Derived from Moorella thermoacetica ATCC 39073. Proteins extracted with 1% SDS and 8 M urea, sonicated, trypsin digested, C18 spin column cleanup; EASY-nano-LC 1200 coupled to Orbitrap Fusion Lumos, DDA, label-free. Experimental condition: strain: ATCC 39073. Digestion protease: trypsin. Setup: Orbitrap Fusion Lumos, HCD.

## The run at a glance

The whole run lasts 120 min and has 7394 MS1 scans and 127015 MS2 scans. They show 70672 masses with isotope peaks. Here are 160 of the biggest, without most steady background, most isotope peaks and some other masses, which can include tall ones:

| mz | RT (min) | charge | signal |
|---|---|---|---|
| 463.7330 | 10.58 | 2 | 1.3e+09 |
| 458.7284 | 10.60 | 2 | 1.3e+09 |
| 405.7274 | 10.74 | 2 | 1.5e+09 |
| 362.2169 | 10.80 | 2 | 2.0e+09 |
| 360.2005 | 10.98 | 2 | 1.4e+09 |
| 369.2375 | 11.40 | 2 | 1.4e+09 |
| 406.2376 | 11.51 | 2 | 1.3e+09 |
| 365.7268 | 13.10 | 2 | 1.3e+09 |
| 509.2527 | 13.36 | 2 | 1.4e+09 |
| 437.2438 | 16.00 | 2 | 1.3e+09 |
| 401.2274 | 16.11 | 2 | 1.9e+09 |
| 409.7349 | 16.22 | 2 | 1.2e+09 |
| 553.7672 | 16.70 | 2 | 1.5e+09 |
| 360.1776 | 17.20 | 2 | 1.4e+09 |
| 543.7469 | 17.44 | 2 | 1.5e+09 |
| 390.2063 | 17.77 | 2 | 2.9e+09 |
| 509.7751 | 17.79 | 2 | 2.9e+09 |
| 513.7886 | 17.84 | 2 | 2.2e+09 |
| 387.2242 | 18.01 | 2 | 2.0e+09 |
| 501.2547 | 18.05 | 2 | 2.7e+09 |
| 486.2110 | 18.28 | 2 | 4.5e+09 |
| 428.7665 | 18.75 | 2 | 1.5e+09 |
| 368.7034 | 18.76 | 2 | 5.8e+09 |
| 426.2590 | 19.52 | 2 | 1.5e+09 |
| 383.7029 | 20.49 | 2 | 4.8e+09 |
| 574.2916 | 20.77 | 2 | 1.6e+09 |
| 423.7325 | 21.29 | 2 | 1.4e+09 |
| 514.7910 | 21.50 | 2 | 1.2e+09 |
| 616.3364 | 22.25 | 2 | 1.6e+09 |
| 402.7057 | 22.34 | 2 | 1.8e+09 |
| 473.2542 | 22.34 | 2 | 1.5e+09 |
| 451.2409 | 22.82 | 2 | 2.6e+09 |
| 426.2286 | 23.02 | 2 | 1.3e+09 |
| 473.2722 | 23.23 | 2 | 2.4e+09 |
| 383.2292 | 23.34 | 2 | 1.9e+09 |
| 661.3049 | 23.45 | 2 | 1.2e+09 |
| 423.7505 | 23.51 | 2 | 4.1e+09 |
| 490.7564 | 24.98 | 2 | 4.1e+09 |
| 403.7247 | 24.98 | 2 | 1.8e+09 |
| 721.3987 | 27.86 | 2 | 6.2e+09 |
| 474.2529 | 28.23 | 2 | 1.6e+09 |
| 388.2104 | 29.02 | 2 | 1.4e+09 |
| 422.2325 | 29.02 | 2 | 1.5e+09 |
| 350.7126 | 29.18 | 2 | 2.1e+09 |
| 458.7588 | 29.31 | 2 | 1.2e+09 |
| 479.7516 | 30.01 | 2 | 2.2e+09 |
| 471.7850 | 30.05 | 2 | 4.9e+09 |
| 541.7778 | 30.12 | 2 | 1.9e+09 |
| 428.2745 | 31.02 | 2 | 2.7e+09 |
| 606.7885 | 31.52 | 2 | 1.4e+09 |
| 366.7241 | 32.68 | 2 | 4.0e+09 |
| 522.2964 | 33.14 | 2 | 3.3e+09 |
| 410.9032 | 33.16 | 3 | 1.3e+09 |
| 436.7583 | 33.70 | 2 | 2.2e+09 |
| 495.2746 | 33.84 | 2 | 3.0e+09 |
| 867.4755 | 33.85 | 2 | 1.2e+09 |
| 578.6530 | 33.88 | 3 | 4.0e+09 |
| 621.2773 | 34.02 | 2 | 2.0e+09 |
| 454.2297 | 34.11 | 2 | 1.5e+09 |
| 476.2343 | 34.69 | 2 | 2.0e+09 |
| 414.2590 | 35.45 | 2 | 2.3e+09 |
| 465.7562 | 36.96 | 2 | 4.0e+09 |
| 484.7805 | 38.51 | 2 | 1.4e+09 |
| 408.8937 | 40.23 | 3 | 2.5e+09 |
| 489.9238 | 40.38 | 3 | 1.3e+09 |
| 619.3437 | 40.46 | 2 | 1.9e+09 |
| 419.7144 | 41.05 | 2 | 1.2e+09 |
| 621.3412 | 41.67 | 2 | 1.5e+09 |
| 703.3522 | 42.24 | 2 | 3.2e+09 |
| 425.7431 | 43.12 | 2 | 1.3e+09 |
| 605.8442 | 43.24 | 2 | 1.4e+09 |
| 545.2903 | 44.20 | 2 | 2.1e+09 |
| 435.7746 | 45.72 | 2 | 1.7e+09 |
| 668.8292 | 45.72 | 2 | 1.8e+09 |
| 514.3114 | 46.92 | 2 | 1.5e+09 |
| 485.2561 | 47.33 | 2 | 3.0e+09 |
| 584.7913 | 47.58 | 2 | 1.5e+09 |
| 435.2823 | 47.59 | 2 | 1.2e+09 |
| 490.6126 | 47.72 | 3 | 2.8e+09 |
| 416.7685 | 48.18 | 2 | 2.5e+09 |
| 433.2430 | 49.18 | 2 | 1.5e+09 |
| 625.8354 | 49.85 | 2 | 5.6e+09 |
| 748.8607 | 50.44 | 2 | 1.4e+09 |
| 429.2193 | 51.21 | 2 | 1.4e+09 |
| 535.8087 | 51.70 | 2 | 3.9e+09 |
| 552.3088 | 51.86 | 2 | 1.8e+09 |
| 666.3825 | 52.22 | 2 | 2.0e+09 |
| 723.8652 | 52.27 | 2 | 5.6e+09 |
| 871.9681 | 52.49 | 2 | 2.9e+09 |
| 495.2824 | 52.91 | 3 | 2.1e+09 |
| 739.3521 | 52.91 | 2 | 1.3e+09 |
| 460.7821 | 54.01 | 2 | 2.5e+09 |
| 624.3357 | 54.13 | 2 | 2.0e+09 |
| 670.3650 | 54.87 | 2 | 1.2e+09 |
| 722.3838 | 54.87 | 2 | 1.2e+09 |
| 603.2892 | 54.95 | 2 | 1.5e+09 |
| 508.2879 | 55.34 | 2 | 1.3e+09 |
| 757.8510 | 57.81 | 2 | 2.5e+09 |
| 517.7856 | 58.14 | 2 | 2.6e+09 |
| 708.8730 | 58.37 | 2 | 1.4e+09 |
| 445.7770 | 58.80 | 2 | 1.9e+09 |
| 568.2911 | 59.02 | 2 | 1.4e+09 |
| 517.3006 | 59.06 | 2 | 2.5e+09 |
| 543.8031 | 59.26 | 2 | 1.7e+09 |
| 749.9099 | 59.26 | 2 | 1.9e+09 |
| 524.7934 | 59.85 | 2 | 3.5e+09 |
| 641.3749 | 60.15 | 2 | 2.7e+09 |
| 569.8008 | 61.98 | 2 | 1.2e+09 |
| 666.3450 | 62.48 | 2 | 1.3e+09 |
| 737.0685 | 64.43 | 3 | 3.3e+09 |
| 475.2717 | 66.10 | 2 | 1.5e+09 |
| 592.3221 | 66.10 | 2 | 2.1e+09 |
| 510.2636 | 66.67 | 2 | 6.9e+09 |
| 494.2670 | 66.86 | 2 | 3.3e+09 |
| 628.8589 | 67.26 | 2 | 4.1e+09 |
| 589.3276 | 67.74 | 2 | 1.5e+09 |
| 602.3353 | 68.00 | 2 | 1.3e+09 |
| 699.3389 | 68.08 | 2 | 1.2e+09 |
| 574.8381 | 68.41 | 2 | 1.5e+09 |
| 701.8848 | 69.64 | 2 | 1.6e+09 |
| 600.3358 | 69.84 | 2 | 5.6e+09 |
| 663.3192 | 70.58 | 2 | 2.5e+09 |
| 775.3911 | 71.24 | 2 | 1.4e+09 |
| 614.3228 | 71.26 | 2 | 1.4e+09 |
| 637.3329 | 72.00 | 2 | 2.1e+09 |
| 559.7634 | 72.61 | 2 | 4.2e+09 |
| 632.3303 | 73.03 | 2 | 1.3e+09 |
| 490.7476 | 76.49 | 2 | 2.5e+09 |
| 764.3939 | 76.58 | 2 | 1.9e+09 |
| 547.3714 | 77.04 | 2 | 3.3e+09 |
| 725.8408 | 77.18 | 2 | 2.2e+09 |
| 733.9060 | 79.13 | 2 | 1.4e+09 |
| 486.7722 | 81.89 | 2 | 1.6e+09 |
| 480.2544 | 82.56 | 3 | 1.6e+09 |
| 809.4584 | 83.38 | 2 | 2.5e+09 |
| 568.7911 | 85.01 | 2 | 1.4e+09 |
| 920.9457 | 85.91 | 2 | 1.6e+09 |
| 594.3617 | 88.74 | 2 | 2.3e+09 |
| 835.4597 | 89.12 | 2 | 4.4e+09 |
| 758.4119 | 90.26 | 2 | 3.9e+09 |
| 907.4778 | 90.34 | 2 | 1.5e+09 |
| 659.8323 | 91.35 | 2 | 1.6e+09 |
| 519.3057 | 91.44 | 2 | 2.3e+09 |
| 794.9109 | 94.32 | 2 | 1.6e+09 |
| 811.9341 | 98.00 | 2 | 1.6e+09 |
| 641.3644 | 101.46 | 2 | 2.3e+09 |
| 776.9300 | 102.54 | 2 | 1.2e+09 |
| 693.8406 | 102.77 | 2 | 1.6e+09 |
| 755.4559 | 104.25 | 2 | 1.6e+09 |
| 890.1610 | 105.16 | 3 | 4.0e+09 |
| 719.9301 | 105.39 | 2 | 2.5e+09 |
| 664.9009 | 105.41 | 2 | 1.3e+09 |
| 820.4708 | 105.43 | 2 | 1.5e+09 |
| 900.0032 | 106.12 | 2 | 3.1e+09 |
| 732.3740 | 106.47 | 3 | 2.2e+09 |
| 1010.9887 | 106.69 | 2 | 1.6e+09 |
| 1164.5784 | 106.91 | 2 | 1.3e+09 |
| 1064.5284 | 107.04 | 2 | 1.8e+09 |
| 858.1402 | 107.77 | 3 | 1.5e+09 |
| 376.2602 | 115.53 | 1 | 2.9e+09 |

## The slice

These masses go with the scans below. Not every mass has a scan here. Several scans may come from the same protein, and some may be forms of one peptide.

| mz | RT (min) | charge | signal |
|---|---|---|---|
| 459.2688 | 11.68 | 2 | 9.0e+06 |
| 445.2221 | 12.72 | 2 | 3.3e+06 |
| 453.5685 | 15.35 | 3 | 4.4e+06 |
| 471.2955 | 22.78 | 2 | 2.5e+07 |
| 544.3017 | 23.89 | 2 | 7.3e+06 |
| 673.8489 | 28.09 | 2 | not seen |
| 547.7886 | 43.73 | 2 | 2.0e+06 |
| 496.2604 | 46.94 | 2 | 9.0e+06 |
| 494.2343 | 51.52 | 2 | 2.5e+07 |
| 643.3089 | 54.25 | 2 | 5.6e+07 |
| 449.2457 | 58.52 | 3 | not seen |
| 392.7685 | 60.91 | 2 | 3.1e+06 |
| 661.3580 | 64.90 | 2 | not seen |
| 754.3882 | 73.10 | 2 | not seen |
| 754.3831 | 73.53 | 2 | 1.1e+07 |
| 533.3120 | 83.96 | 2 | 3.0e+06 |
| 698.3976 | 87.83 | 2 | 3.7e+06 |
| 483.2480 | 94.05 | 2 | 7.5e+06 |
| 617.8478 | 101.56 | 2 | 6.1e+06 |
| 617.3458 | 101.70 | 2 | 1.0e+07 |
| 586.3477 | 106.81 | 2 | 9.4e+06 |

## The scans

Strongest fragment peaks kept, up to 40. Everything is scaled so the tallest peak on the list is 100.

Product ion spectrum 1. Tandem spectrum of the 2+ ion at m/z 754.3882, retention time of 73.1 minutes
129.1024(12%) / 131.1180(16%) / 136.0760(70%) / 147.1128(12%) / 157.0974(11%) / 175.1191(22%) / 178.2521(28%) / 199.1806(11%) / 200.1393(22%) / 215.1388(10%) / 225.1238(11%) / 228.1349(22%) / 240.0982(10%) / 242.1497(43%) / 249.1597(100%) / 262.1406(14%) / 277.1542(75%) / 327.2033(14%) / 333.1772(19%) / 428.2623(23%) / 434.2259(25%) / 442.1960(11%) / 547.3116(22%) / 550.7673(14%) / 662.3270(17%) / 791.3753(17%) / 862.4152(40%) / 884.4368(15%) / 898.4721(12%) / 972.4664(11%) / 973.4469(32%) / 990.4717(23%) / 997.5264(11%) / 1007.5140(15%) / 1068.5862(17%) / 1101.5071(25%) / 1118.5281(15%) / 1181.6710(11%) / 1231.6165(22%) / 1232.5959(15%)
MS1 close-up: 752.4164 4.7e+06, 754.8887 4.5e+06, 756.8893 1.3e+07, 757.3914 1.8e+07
Best match: YLLQQAEDLTADK (prob. 0.99)
Identified fragments:
* 129.1024 = y1-18
* 136.0760 = imm Y
* 147.1128 = y1
* 215.1388 = int. LT
* 242.1497 = int. LQ
* 249.1597 = a2
* 262.1406 = y2
* 277.1542 = b2
* 333.1772 = y3
* 434.2259 = y4
* 547.3116 = y5
* 550.7673 = y10-18^2
* 662.3270 = y6
* 791.3753 = y7
* 862.4152 = y8
* 972.4664 = y9-18
* 973.4469 = y9-17
* 990.4717 = y9
* 1101.5071 = y10-17
* 1118.5281 = y10
* 1231.6165 = y11

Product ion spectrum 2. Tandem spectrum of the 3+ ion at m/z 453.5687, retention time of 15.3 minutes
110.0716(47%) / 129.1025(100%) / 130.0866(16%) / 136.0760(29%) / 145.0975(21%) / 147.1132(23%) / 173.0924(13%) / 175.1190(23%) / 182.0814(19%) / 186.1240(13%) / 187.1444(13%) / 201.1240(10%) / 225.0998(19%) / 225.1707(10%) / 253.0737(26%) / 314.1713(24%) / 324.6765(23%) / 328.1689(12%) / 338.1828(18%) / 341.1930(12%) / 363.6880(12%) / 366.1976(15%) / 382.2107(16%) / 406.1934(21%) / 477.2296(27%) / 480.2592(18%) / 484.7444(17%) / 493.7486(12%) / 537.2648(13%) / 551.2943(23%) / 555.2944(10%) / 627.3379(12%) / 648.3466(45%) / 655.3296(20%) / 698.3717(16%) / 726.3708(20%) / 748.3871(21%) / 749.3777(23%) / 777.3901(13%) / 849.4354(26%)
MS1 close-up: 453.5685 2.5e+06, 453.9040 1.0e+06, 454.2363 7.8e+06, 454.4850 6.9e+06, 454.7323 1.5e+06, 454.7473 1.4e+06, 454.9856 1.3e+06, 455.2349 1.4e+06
Best match: ATLSHTGTLAGSDK (prob. 0.99)
Identified fragments:
* 110.0716 = imm H
* 129.1025 = y1-18
* 130.0866 = y1-17
* 145.0975 = a2
* 147.1132 = y1
* 173.0924 = b2
* 338.1828 = int. LSH
* 406.1934 = y4
* 477.2296 = y5
* 484.7444 = y10-18^2
* 493.7486 = y10^2
* 537.2648 = y11^2
* 748.3871 = y8
* 849.4354 = y9

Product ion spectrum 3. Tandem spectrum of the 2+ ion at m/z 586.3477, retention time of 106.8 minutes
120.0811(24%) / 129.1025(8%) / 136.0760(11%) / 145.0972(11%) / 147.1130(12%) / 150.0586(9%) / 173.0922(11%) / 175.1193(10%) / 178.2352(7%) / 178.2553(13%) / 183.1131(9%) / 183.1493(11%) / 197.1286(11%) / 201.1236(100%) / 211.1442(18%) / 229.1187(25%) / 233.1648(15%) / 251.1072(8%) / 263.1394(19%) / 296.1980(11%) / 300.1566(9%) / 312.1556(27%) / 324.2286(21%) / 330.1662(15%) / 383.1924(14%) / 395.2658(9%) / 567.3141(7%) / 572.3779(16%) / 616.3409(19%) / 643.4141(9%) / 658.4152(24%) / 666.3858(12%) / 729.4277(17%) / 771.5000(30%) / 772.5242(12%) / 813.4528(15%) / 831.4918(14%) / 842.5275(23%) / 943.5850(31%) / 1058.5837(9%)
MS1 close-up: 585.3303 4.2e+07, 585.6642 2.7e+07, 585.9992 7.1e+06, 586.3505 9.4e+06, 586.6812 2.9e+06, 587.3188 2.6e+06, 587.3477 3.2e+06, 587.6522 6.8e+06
Best match: DITALADLLVK (prob. 0.90)
Identified fragments:
* 129.1025 = y1-18
* 145.0972 = int. TA-28
* 147.1130 = y1
* 173.0922 = int. TA
* 201.1236 = a2
* 229.1187 = b2
* 300.1566 = int. LAD
* 312.1556 = b3-18
* 330.1662 = b3
* 383.1924 = b4-18
* 567.3141 = b6-18
* 658.4152 = y6
* 771.5000 = y7
* 943.5850 = y9

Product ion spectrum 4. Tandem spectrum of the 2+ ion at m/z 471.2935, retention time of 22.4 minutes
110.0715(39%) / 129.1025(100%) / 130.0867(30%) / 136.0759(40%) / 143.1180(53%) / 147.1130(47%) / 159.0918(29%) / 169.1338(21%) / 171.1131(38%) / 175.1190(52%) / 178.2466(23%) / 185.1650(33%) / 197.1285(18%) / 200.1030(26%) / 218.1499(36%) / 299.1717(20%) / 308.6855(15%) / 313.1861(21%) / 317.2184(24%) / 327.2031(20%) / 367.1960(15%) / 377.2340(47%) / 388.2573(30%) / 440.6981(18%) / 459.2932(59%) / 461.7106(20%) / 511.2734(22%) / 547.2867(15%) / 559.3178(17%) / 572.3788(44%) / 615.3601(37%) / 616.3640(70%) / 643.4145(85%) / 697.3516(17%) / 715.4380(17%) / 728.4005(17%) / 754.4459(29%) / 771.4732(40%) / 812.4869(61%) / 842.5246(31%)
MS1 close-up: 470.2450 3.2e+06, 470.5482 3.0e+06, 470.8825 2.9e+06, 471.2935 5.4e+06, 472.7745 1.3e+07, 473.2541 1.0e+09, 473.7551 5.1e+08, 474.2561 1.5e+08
Best match: VAQAIAAVAK (prob. 0.99)
Identified fragments:
* 129.1025 = y1-18
* 130.0867 = y1-17
* 143.1180 = a2
* 147.1130 = y1
* 171.1131 = b2
* 200.1030 = int. AQ
* 218.1499 = y2
* 299.1717 = b3
* 313.1861 = int. QAI
* 317.2184 = y3
* 327.2031 = int. AIAA
* 388.2573 = y4
* 459.2932 = y5
* 572.3788 = y6
* 643.4145 = y7
* 754.4459 = y8-17
* 771.4732 = y8

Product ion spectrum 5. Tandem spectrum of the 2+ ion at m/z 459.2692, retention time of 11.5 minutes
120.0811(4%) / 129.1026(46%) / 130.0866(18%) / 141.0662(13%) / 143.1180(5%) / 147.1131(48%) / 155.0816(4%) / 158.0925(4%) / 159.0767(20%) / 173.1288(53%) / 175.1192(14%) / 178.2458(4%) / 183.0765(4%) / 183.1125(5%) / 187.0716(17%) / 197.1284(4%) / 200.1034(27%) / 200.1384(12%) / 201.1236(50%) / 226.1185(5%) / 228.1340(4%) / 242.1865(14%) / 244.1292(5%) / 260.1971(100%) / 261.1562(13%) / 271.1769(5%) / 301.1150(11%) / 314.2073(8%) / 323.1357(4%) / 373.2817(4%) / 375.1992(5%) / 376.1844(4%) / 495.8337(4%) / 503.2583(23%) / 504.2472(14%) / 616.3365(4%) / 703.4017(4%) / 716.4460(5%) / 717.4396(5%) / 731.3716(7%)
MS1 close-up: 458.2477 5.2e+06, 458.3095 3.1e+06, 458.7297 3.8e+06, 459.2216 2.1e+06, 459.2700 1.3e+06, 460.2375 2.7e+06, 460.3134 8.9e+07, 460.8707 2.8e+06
Best match: LTALEDKK (prob. 0.30); or anything else (prob. 0.70)
Identified fragments:
* 129.1026 = y1-18
* 130.0866 = y1-17
* 147.1131 = y1
* 197.1284 = b2-18
* 703.4017 = y6

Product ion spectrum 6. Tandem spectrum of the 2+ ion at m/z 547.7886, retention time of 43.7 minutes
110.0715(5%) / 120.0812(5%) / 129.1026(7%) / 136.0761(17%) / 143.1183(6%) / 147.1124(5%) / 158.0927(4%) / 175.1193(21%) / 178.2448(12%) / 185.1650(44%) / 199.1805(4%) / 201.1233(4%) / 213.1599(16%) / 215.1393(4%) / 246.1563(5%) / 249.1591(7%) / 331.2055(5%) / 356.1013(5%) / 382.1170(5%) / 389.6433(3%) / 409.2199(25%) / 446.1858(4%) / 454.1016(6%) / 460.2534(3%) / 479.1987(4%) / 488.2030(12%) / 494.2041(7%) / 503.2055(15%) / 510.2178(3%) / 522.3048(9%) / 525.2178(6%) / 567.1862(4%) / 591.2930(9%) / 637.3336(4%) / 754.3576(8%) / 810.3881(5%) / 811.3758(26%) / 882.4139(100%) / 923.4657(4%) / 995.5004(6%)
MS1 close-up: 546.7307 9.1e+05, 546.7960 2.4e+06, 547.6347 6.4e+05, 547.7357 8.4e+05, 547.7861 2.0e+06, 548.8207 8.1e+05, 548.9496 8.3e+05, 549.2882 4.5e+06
Best match: VIAGYMEGVR (prob. 0.99)
Identified fragments:
* 136.0761 = imm Y
* 158.0927 = y1-17
* 175.1193 = y1
* 185.1650 = a2
* 213.1599 = b2
* 331.2055 = y3
* 460.2534 = y4
* 591.2930 = y5
* 754.3576 = y6
* 811.3758 = y7
* 882.4139 = y8
* 995.5004 = y9

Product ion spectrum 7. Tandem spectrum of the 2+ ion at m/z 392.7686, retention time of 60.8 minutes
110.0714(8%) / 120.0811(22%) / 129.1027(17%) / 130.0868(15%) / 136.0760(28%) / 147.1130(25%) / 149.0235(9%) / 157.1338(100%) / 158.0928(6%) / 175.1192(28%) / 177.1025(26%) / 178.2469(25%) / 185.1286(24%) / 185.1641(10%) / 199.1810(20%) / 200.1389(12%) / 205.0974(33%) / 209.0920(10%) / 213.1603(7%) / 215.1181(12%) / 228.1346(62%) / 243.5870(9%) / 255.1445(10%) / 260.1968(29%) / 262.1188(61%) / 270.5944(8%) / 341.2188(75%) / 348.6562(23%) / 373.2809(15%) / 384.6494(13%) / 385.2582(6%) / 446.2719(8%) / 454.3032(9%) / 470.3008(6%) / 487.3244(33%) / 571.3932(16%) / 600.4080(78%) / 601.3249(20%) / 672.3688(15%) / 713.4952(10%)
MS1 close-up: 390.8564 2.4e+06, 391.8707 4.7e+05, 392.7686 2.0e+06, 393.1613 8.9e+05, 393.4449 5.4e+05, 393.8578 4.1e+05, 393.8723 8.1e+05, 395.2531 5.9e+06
Best match: ALINLIK (prob. 0.95)
Identified fragments:
* 129.1027 = y1-18
* 130.0868 = y1-17
* 147.1130 = y1
* 157.1338 = a2
* 185.1286 = b2
* 260.1968 = y2
* 341.2188 = int. LIN
* 373.2809 = y3
* 454.3032 = int. LINL
* 470.3008 = y4-17
* 487.3244 = y4
* 600.4080 = y5
* 713.4952 = y6

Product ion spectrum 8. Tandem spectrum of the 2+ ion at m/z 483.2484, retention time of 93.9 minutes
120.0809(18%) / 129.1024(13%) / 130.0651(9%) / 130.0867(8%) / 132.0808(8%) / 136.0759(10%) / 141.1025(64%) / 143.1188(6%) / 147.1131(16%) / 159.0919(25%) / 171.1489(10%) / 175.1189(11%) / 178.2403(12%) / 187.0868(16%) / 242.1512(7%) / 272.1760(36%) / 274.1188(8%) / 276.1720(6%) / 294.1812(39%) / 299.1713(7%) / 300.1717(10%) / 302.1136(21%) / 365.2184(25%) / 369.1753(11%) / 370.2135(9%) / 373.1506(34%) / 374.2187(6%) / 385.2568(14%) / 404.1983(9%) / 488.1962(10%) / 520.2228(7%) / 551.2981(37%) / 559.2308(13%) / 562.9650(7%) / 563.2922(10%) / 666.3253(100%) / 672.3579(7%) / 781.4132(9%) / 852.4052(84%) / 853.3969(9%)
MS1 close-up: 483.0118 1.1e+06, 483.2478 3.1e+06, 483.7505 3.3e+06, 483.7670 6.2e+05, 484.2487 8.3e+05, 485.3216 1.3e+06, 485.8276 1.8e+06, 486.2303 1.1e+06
Best match: LWDWAFK (prob. 0.99)
Identified fragments:
* 120.0809 = imm F
* 129.1024 = y1-18
* 130.0867 = y1-17
* 147.1131 = y1
* 159.0919 = imm W
* 272.1760 = a2
* 274.1188 = int. WD-28
* 276.1720 = y2-18
* 294.1812 = y2
* 300.1717 = b2
* 302.1136 = int. WD
* 365.2184 = y3
* 373.1506 = int. DWA
* 488.1962 = int. WDW
* 520.2228 = int. DWAF
* 551.2981 = y4
* 559.2308 = int. WDWA
* 666.3253 = y5
* 852.4052 = y6

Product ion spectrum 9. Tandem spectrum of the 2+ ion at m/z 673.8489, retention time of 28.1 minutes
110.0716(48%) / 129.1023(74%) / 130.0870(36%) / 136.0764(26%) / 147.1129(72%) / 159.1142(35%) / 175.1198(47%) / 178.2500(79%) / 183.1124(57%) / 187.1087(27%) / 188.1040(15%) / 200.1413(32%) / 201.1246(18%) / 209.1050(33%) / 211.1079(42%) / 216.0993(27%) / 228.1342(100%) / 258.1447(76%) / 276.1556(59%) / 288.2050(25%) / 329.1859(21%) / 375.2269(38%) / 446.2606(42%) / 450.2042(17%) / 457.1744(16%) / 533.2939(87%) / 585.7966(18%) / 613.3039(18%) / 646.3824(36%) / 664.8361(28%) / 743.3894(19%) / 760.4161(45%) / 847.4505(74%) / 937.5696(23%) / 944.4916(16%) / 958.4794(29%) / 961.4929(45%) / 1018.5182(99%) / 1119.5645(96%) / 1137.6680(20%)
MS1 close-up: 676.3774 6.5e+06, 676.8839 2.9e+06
Best match: LNTGNSNLSAVEK (prob. 0.99)
Identified fragments:
* 129.1023 = y1-18
* 130.0870 = y1-17
* 147.1129 = y1
* 183.1124 = int. LS-18
* 188.1040 = int. NT-28
* 200.1413 = a2
* 201.1246 = int. LS
* 211.1079 = b2-17
* 216.0993 = int. NT
* 228.1342 = b2
* 258.1447 = y2-18
* 276.1556 = y2
* 329.1859 = b3
* 375.2269 = y3
* 446.2606 = y4
* 533.2939 = y5
* 646.3824 = y6
* 743.3894 = y7-17
* 760.4161 = y7
* 847.4505 = y8
* 961.4929 = y9
* 1018.5182 = y10
* 1119.5645 = y11

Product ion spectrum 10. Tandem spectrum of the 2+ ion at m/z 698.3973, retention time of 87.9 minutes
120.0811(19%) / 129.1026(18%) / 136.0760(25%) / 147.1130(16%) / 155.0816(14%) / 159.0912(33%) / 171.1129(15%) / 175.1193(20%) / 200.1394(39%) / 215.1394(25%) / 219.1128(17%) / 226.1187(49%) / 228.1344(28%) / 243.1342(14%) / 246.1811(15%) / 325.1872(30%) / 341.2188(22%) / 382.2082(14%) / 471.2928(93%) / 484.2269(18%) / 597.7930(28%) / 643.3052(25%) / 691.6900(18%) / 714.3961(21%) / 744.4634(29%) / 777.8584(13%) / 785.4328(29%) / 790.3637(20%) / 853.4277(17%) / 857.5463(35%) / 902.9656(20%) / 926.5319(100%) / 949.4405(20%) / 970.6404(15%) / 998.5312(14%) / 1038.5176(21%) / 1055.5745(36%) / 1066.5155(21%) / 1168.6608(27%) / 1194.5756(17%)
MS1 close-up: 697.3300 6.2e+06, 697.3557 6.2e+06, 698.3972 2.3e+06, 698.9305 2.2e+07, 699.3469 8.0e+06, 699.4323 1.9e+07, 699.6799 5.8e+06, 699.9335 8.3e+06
Best match: NLLEPEAIEVLR (prob. 0.80); or anything else (prob. 0.20)
Identified fragments:
* 175.1193 = y1
* 200.1394 = a2
* 228.1344 = b2
* 341.2188 = b3
* 926.5319 = y8
* 1055.5745 = y9
* 1168.6608 = y10

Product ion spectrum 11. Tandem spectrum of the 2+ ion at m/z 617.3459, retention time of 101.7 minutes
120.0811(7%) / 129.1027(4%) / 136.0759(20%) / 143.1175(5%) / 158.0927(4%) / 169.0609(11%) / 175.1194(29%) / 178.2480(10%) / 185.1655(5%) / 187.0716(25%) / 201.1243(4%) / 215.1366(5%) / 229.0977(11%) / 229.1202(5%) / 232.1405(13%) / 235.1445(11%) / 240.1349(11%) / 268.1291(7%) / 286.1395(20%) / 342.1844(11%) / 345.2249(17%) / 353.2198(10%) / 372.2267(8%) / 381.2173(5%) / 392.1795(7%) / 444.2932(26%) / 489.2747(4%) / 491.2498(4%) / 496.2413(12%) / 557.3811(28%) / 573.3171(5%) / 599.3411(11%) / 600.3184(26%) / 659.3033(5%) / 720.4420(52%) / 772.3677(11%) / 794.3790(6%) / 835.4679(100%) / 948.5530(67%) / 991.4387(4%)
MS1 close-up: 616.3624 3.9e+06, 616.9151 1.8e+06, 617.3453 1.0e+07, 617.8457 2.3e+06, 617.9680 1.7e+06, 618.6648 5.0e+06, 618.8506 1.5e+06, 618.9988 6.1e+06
Best match: EGVIDYLVLGR (prob. 0.99)
Identified fragments:
* 136.0759 = imm Y
* 158.0927 = y1-17
* 169.0609 = b2-18
* 175.1194 = y1
* 187.0716 = b2
* 201.1243 = int. ID-28
* 229.1202 = int. ID
* 232.1405 = y2
* 268.1291 = b3-18
* 286.1395 = b3
* 345.2249 = y3
* 381.2173 = b4-18
* 392.1795 = int. IDY
* 444.2932 = y4
* 491.2498 = int. VIDY
* 496.2413 = b5-18
* 557.3811 = y5
* 659.3033 = b6-18
* 720.4420 = y6
* 835.4679 = y7
* 948.5530 = y8

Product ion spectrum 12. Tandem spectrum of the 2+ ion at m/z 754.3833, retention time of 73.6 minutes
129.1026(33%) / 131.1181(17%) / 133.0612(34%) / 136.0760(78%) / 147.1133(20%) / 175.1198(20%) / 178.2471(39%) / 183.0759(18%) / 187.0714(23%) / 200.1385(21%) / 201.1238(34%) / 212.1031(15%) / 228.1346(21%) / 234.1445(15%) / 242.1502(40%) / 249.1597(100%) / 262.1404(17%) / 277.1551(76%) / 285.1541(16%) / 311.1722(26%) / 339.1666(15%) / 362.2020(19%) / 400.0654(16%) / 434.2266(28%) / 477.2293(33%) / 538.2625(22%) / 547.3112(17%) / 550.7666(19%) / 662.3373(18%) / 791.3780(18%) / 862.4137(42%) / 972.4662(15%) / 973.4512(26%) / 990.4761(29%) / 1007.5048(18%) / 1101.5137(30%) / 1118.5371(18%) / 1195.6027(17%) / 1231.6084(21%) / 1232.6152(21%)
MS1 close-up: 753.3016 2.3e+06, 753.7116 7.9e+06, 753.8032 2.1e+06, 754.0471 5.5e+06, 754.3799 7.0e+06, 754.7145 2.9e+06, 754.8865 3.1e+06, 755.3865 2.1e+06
Same precursor as scan 1 and at about the same time. Recurring here: that scan's y4, y5, y6, y7, y8, y9, y10 and y11.
Best match: YLLQQAEDLTADK (prob. 0.99)
Identified fragments:
* 129.1026 = y1-18
* 136.0760 = imm Y
* 147.1133 = y1
* 187.0714 = int. AD
* 242.1502 = int. LQ
* 249.1597 = a2
* 262.1404 = y2
* 277.1551 = b2
* 434.2266 = y4
* 547.3112 = y5
* 550.7666 = y10-18^2
* 662.3373 = y6
* 791.3780 = y7
* 862.4137 = y8
* 972.4662 = y9-18
* 973.4512 = y9-17
* 990.4761 = y9
* 1101.5137 = y10-17
* 1118.5371 = y10
* 1231.6084 = y11
* 1232.6152 = y11 13C

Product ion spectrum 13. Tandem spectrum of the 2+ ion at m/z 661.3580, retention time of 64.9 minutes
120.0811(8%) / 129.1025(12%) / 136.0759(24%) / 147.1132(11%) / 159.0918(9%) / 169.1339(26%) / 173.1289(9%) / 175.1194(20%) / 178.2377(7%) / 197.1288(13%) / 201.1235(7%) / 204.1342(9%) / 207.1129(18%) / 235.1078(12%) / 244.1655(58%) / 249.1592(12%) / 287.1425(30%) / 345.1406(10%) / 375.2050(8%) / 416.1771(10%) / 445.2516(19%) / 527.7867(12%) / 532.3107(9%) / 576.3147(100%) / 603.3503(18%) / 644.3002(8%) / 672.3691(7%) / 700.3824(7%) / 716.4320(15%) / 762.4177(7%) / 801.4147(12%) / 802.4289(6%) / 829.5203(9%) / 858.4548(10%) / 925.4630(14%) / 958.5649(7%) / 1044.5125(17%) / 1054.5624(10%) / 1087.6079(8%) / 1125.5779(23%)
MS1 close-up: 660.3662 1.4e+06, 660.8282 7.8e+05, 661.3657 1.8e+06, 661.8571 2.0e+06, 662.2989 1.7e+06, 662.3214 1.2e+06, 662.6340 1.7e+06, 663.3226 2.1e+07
Best match: AYEELIASVQAK (prob. 0.90)
Identified fragments:
* 129.1025 = y1-18
* 136.0759 = imm Y
* 147.1132 = y1
* 201.1235 = y2-17
* 207.1129 = a2
* 235.1078 = b2
* 532.3107 = y5
* 603.3503 = y6
* 716.4320 = y7
* 829.5203 = y8
* 958.5649 = y9
* 1087.6079 = y10

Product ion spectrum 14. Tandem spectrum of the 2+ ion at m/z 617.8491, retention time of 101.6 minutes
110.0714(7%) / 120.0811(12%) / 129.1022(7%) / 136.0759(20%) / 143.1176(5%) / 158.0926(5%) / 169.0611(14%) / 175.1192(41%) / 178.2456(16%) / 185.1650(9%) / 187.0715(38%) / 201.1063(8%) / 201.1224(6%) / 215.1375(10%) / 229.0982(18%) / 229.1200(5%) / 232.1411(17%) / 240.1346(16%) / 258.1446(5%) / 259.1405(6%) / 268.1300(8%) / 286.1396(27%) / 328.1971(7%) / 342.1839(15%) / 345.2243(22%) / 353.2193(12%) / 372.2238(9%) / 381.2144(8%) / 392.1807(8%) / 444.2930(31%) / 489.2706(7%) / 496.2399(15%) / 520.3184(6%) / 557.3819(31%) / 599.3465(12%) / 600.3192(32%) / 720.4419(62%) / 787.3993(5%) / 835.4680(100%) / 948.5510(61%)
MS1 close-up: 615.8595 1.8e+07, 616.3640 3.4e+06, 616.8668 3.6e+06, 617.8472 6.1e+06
Best match: EGVIDYLVLGR isolated at M+1 (prob. 0.99)
Identified fragments:
* 136.0759 = imm Y
* 158.0926 = y1-17
* 169.0611 = b2-18
* 175.1192 = y1
* 187.0715 = b2
* 201.1224 = int. ID-28
* 229.1200 = int. ID
* 232.1411 = y2
* 258.1446 = a3
* 268.1300 = b3-18
* 286.1396 = b3
* 328.1971 = y3-17
* 345.2243 = y3
* 381.2144 = b4-18
* 392.1807 = int. IDY
* 444.2930 = y4
* 496.2399 = b5-18
* 557.3819 = y5
* 720.4419 = y6
* 835.4680 = y7
* 948.5510 = y8

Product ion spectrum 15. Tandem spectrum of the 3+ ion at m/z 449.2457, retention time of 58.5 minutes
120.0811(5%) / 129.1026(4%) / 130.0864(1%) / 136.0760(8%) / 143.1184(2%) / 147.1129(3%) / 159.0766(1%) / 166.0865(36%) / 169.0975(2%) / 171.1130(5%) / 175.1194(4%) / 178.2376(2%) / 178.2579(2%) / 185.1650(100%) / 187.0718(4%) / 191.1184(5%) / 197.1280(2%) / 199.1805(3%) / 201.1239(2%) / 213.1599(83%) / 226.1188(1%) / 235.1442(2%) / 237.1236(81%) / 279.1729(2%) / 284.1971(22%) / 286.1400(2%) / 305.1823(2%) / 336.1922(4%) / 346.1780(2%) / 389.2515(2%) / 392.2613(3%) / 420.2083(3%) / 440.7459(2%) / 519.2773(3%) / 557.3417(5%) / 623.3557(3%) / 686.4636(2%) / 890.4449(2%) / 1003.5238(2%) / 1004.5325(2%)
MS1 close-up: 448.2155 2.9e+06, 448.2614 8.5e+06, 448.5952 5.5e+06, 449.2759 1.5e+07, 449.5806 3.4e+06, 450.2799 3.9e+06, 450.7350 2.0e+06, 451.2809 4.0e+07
Best match: VDKLEELVDSAK (prob. 0.90)
Identified fragments:
* 129.1026 = y1-18
* 130.0864 = y1-17
* 147.1129 = y1
* 201.1239 = y2-17
* 305.1823 = y3
* 420.2083 = y4
* 519.2773 = y5
* 890.4449 = y8
* 1003.5238 = y9
* 1004.5325 = y9 13C

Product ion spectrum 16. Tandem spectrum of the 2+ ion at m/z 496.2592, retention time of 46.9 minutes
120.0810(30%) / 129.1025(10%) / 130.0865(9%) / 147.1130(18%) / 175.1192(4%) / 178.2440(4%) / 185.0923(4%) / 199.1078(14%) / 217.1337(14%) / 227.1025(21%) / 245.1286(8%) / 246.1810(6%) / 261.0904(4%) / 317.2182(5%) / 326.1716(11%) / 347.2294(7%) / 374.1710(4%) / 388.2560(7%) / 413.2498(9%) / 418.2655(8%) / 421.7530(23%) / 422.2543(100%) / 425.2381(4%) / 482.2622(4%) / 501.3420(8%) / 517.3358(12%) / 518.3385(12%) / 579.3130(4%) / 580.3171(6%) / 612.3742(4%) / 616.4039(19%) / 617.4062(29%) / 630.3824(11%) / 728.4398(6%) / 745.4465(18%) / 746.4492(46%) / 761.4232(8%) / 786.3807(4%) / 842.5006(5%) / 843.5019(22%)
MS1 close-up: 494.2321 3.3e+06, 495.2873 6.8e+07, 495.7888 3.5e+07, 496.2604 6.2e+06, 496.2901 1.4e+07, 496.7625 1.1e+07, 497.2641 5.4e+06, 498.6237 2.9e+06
Best match: ETMELAGLK (prob. 0.90)
Identified fragments:
* 129.1025 = y1-18
* 130.0865 = y1-17
* 147.1130 = y1
* 317.2182 = y3
* 388.2560 = y4
* 501.3420 = y5
* 612.3742 = y6-18
* 630.3824 = y6
* 761.4232 = y7
Likely interfering peptide: FPEVVATVK/2 at m/z 495.29, with b2 245.1286, y2 246.1810, y3 347.2294, b3 374.1710, y4 418.2655, y5 517.3358, y6 616.4039, y7 745.4465, y8 842.5006

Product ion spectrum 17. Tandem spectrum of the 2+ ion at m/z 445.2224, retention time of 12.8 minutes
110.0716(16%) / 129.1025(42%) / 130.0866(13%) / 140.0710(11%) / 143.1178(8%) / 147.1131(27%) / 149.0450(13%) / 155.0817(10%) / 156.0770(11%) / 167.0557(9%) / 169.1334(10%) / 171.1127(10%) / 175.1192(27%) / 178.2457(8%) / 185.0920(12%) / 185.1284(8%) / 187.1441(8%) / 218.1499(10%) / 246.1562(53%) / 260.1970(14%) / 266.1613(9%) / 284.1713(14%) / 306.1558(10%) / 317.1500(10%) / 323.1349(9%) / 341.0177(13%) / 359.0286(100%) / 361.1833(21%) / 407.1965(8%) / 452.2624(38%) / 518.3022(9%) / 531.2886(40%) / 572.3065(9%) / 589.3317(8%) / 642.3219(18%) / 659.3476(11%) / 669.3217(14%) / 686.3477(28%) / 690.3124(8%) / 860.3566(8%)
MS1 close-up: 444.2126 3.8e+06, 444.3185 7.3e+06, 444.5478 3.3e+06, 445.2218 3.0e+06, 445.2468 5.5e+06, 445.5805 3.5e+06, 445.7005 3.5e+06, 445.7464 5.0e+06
Best match: ETQGLDAR (prob. 0.99)
Identified fragments:
* 175.1192 = y1
* 246.1562 = y2
* 361.1833 = y3
* 531.2886 = y5
* 642.3219 = y6-17
* 659.3476 = y6

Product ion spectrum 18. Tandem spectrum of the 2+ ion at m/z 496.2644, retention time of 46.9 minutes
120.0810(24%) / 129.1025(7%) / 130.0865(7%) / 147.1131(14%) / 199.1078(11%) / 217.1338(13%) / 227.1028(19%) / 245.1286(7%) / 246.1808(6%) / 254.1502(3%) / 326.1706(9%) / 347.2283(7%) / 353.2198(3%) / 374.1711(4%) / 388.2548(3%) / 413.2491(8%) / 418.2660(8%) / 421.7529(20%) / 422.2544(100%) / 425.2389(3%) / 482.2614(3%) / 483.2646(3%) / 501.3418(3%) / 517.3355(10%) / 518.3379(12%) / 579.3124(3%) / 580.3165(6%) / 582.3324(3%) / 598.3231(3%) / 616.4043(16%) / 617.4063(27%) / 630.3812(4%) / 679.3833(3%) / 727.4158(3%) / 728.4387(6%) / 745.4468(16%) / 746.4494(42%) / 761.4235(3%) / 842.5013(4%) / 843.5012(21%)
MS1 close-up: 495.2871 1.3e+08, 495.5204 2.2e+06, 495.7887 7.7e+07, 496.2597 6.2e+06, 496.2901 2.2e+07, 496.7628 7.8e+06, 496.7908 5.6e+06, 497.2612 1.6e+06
Same precursor as scan 16 and at about the same time. Shared peaks include scan 16's y1, y4, y5, y6 and y7.
Best match: ETMELAGLK (prob. 0.90)
Identified fragments:
* 129.1025 = y1-18
* 130.0865 = y1-17
* 147.1131 = y1
* 388.2548 = y4
* 501.3418 = y5
* 630.3812 = y6
* 761.4235 = y7
Likely interfering peptide: FPEVVATVK/2 at m/z 495.29, with b2 245.1286, y2 246.1808, y3 347.2283, b3 374.1711, y4 418.2660, y5 517.3355, y6 616.4043, y7 745.4468, y8 842.5013

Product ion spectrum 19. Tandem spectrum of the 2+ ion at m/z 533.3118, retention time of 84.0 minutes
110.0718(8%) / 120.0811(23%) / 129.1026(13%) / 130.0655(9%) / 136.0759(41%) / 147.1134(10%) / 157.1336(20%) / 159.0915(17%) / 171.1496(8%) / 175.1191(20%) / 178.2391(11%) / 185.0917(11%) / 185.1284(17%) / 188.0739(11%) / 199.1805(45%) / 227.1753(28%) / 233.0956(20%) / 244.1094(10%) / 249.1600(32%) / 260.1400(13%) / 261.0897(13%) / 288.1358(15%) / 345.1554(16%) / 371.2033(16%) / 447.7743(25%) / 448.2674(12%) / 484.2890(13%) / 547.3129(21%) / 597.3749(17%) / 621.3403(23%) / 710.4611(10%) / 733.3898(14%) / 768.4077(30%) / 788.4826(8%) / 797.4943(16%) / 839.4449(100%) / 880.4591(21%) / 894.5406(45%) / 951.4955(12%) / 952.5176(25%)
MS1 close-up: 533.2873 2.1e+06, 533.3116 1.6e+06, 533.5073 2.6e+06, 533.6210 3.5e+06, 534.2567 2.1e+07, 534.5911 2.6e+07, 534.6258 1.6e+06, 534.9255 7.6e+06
Best match: ILAFTTLMR (prob. 0.99)
Identified fragments:
* 120.0811 = imm F
* 175.1191 = y1
* 199.1805 = a2
* 227.1753 = b2
* 621.3403 = y5
* 768.4077 = y6
* 839.4449 = y7

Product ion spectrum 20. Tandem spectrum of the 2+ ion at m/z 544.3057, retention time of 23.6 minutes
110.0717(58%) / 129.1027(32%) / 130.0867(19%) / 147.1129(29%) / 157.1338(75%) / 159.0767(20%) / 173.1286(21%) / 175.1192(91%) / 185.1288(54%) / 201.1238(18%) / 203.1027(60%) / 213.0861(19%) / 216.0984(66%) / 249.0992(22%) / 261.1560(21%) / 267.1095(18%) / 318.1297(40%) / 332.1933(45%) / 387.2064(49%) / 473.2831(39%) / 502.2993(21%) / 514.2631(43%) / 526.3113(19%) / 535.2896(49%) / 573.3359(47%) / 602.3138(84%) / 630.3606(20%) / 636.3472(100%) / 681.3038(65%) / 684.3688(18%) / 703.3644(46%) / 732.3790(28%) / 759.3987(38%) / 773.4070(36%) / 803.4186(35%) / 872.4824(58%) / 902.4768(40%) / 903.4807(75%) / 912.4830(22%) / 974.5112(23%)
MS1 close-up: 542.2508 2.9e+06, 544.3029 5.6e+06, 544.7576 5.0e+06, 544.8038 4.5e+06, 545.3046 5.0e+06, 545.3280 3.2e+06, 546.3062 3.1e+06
Best match: LASLTPETQK (prob. 0.99)
Identified fragments:
* 129.1027 = y1-18
* 130.0867 = y1-17
* 147.1129 = y1
* 157.1338 = a2
* 185.1288 = b2
* 602.3138 = y5
* 703.3644 = y6
* 903.4807 = y8
* 974.5112 = y9
Likely interfering peptide: SQLEQAVAGGK/2 at m/z 544.29, with b2 216.0984, y3 261.1560, y4 332.1933, y6 502.2993, y7 630.3606, y8 759.3987, y9 872.4824

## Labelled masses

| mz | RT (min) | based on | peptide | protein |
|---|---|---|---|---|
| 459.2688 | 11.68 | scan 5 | LTALEDKK (only a guess) | DUF4127 domain-containing protein (Q2RG17), if the peptide is right |
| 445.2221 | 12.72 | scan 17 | ETQGLDAR | DUF4127 domain-containing protein (Q2RG17) |
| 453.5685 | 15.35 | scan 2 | ATLSHTGTLAGSDK | CoA-binding protein (Q2RLH5) |
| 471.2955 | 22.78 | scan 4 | VAQAIAAVAK | CoA-binding protein (Q2RLH5) |
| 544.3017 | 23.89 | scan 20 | LASLTPETQK | CoA-binding protein (Q2RLH5) |
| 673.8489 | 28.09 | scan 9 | LNTGNSNLSAVEK | CoA-binding protein (Q2RLH5) |
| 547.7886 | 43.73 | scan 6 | VIAGYMEGVR | CoA-binding protein (Q2RLH5) |
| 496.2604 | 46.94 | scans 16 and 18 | ETMELAGLK | DUF4127 domain-containing protein (Q2RG17) |
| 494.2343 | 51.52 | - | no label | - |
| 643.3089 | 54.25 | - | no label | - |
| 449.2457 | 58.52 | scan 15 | VDKLEELVDSAK | CoA-binding protein (Q2RLH5) |
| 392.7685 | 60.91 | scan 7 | ALINLIK | CoA-binding protein (Q2RLH5) |
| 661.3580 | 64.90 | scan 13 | AYEELIASVQAK | CoA-binding protein (Q2RLH5) |
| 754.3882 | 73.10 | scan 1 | YLLQQAEDLTADK | DUF4127 domain-containing protein (Q2RG17) |
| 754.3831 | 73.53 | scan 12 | YLLQQAEDLTADK | DUF4127 domain-containing protein (Q2RG17) |
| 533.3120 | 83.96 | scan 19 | ILAFTTLMR | DUF4127 domain-containing protein (Q2RG17) |
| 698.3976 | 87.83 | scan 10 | NLLEPEAIEVLR (uncertain) | CoA-binding protein (Q2RLH5), if the peptide is right |
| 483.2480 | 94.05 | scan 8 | LWDWAFK | DUF4127 domain-containing protein (Q2RG17) |
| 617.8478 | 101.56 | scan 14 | EGVIDYLVLGR isolated at M+1 | DUF4127 domain-containing protein (Q2RG17) |
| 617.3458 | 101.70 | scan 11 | EGVIDYLVLGR | DUF4127 domain-containing protein (Q2RG17) |
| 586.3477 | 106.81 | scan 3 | DITALADLLVK | CoA-binding protein (Q2RLH5) |

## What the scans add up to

- Scans 1, 8, 11, 12, 14, 16, 17, 18 and 19: 6 peptides of DUF4127 domain-containing protein (Moth_2335, Q2RG17). These scans cover residues 75-81, 133-141, 173-189, 220-230 and 245-257 of its 518 residues. Scan 5 may belong here too.
- Scans 2, 3, 4, 6, 7, 9, 13, 15 and 20: 9 peptides of CoA-binding protein (Moth_0380, Q2RLH5). These scans cover residues 216-225, 257-270, 284-295, 333-342, 403-412, 452-458, 463-475, 564-575 and 660-670 of its 707 residues. Scan 10 may belong here too.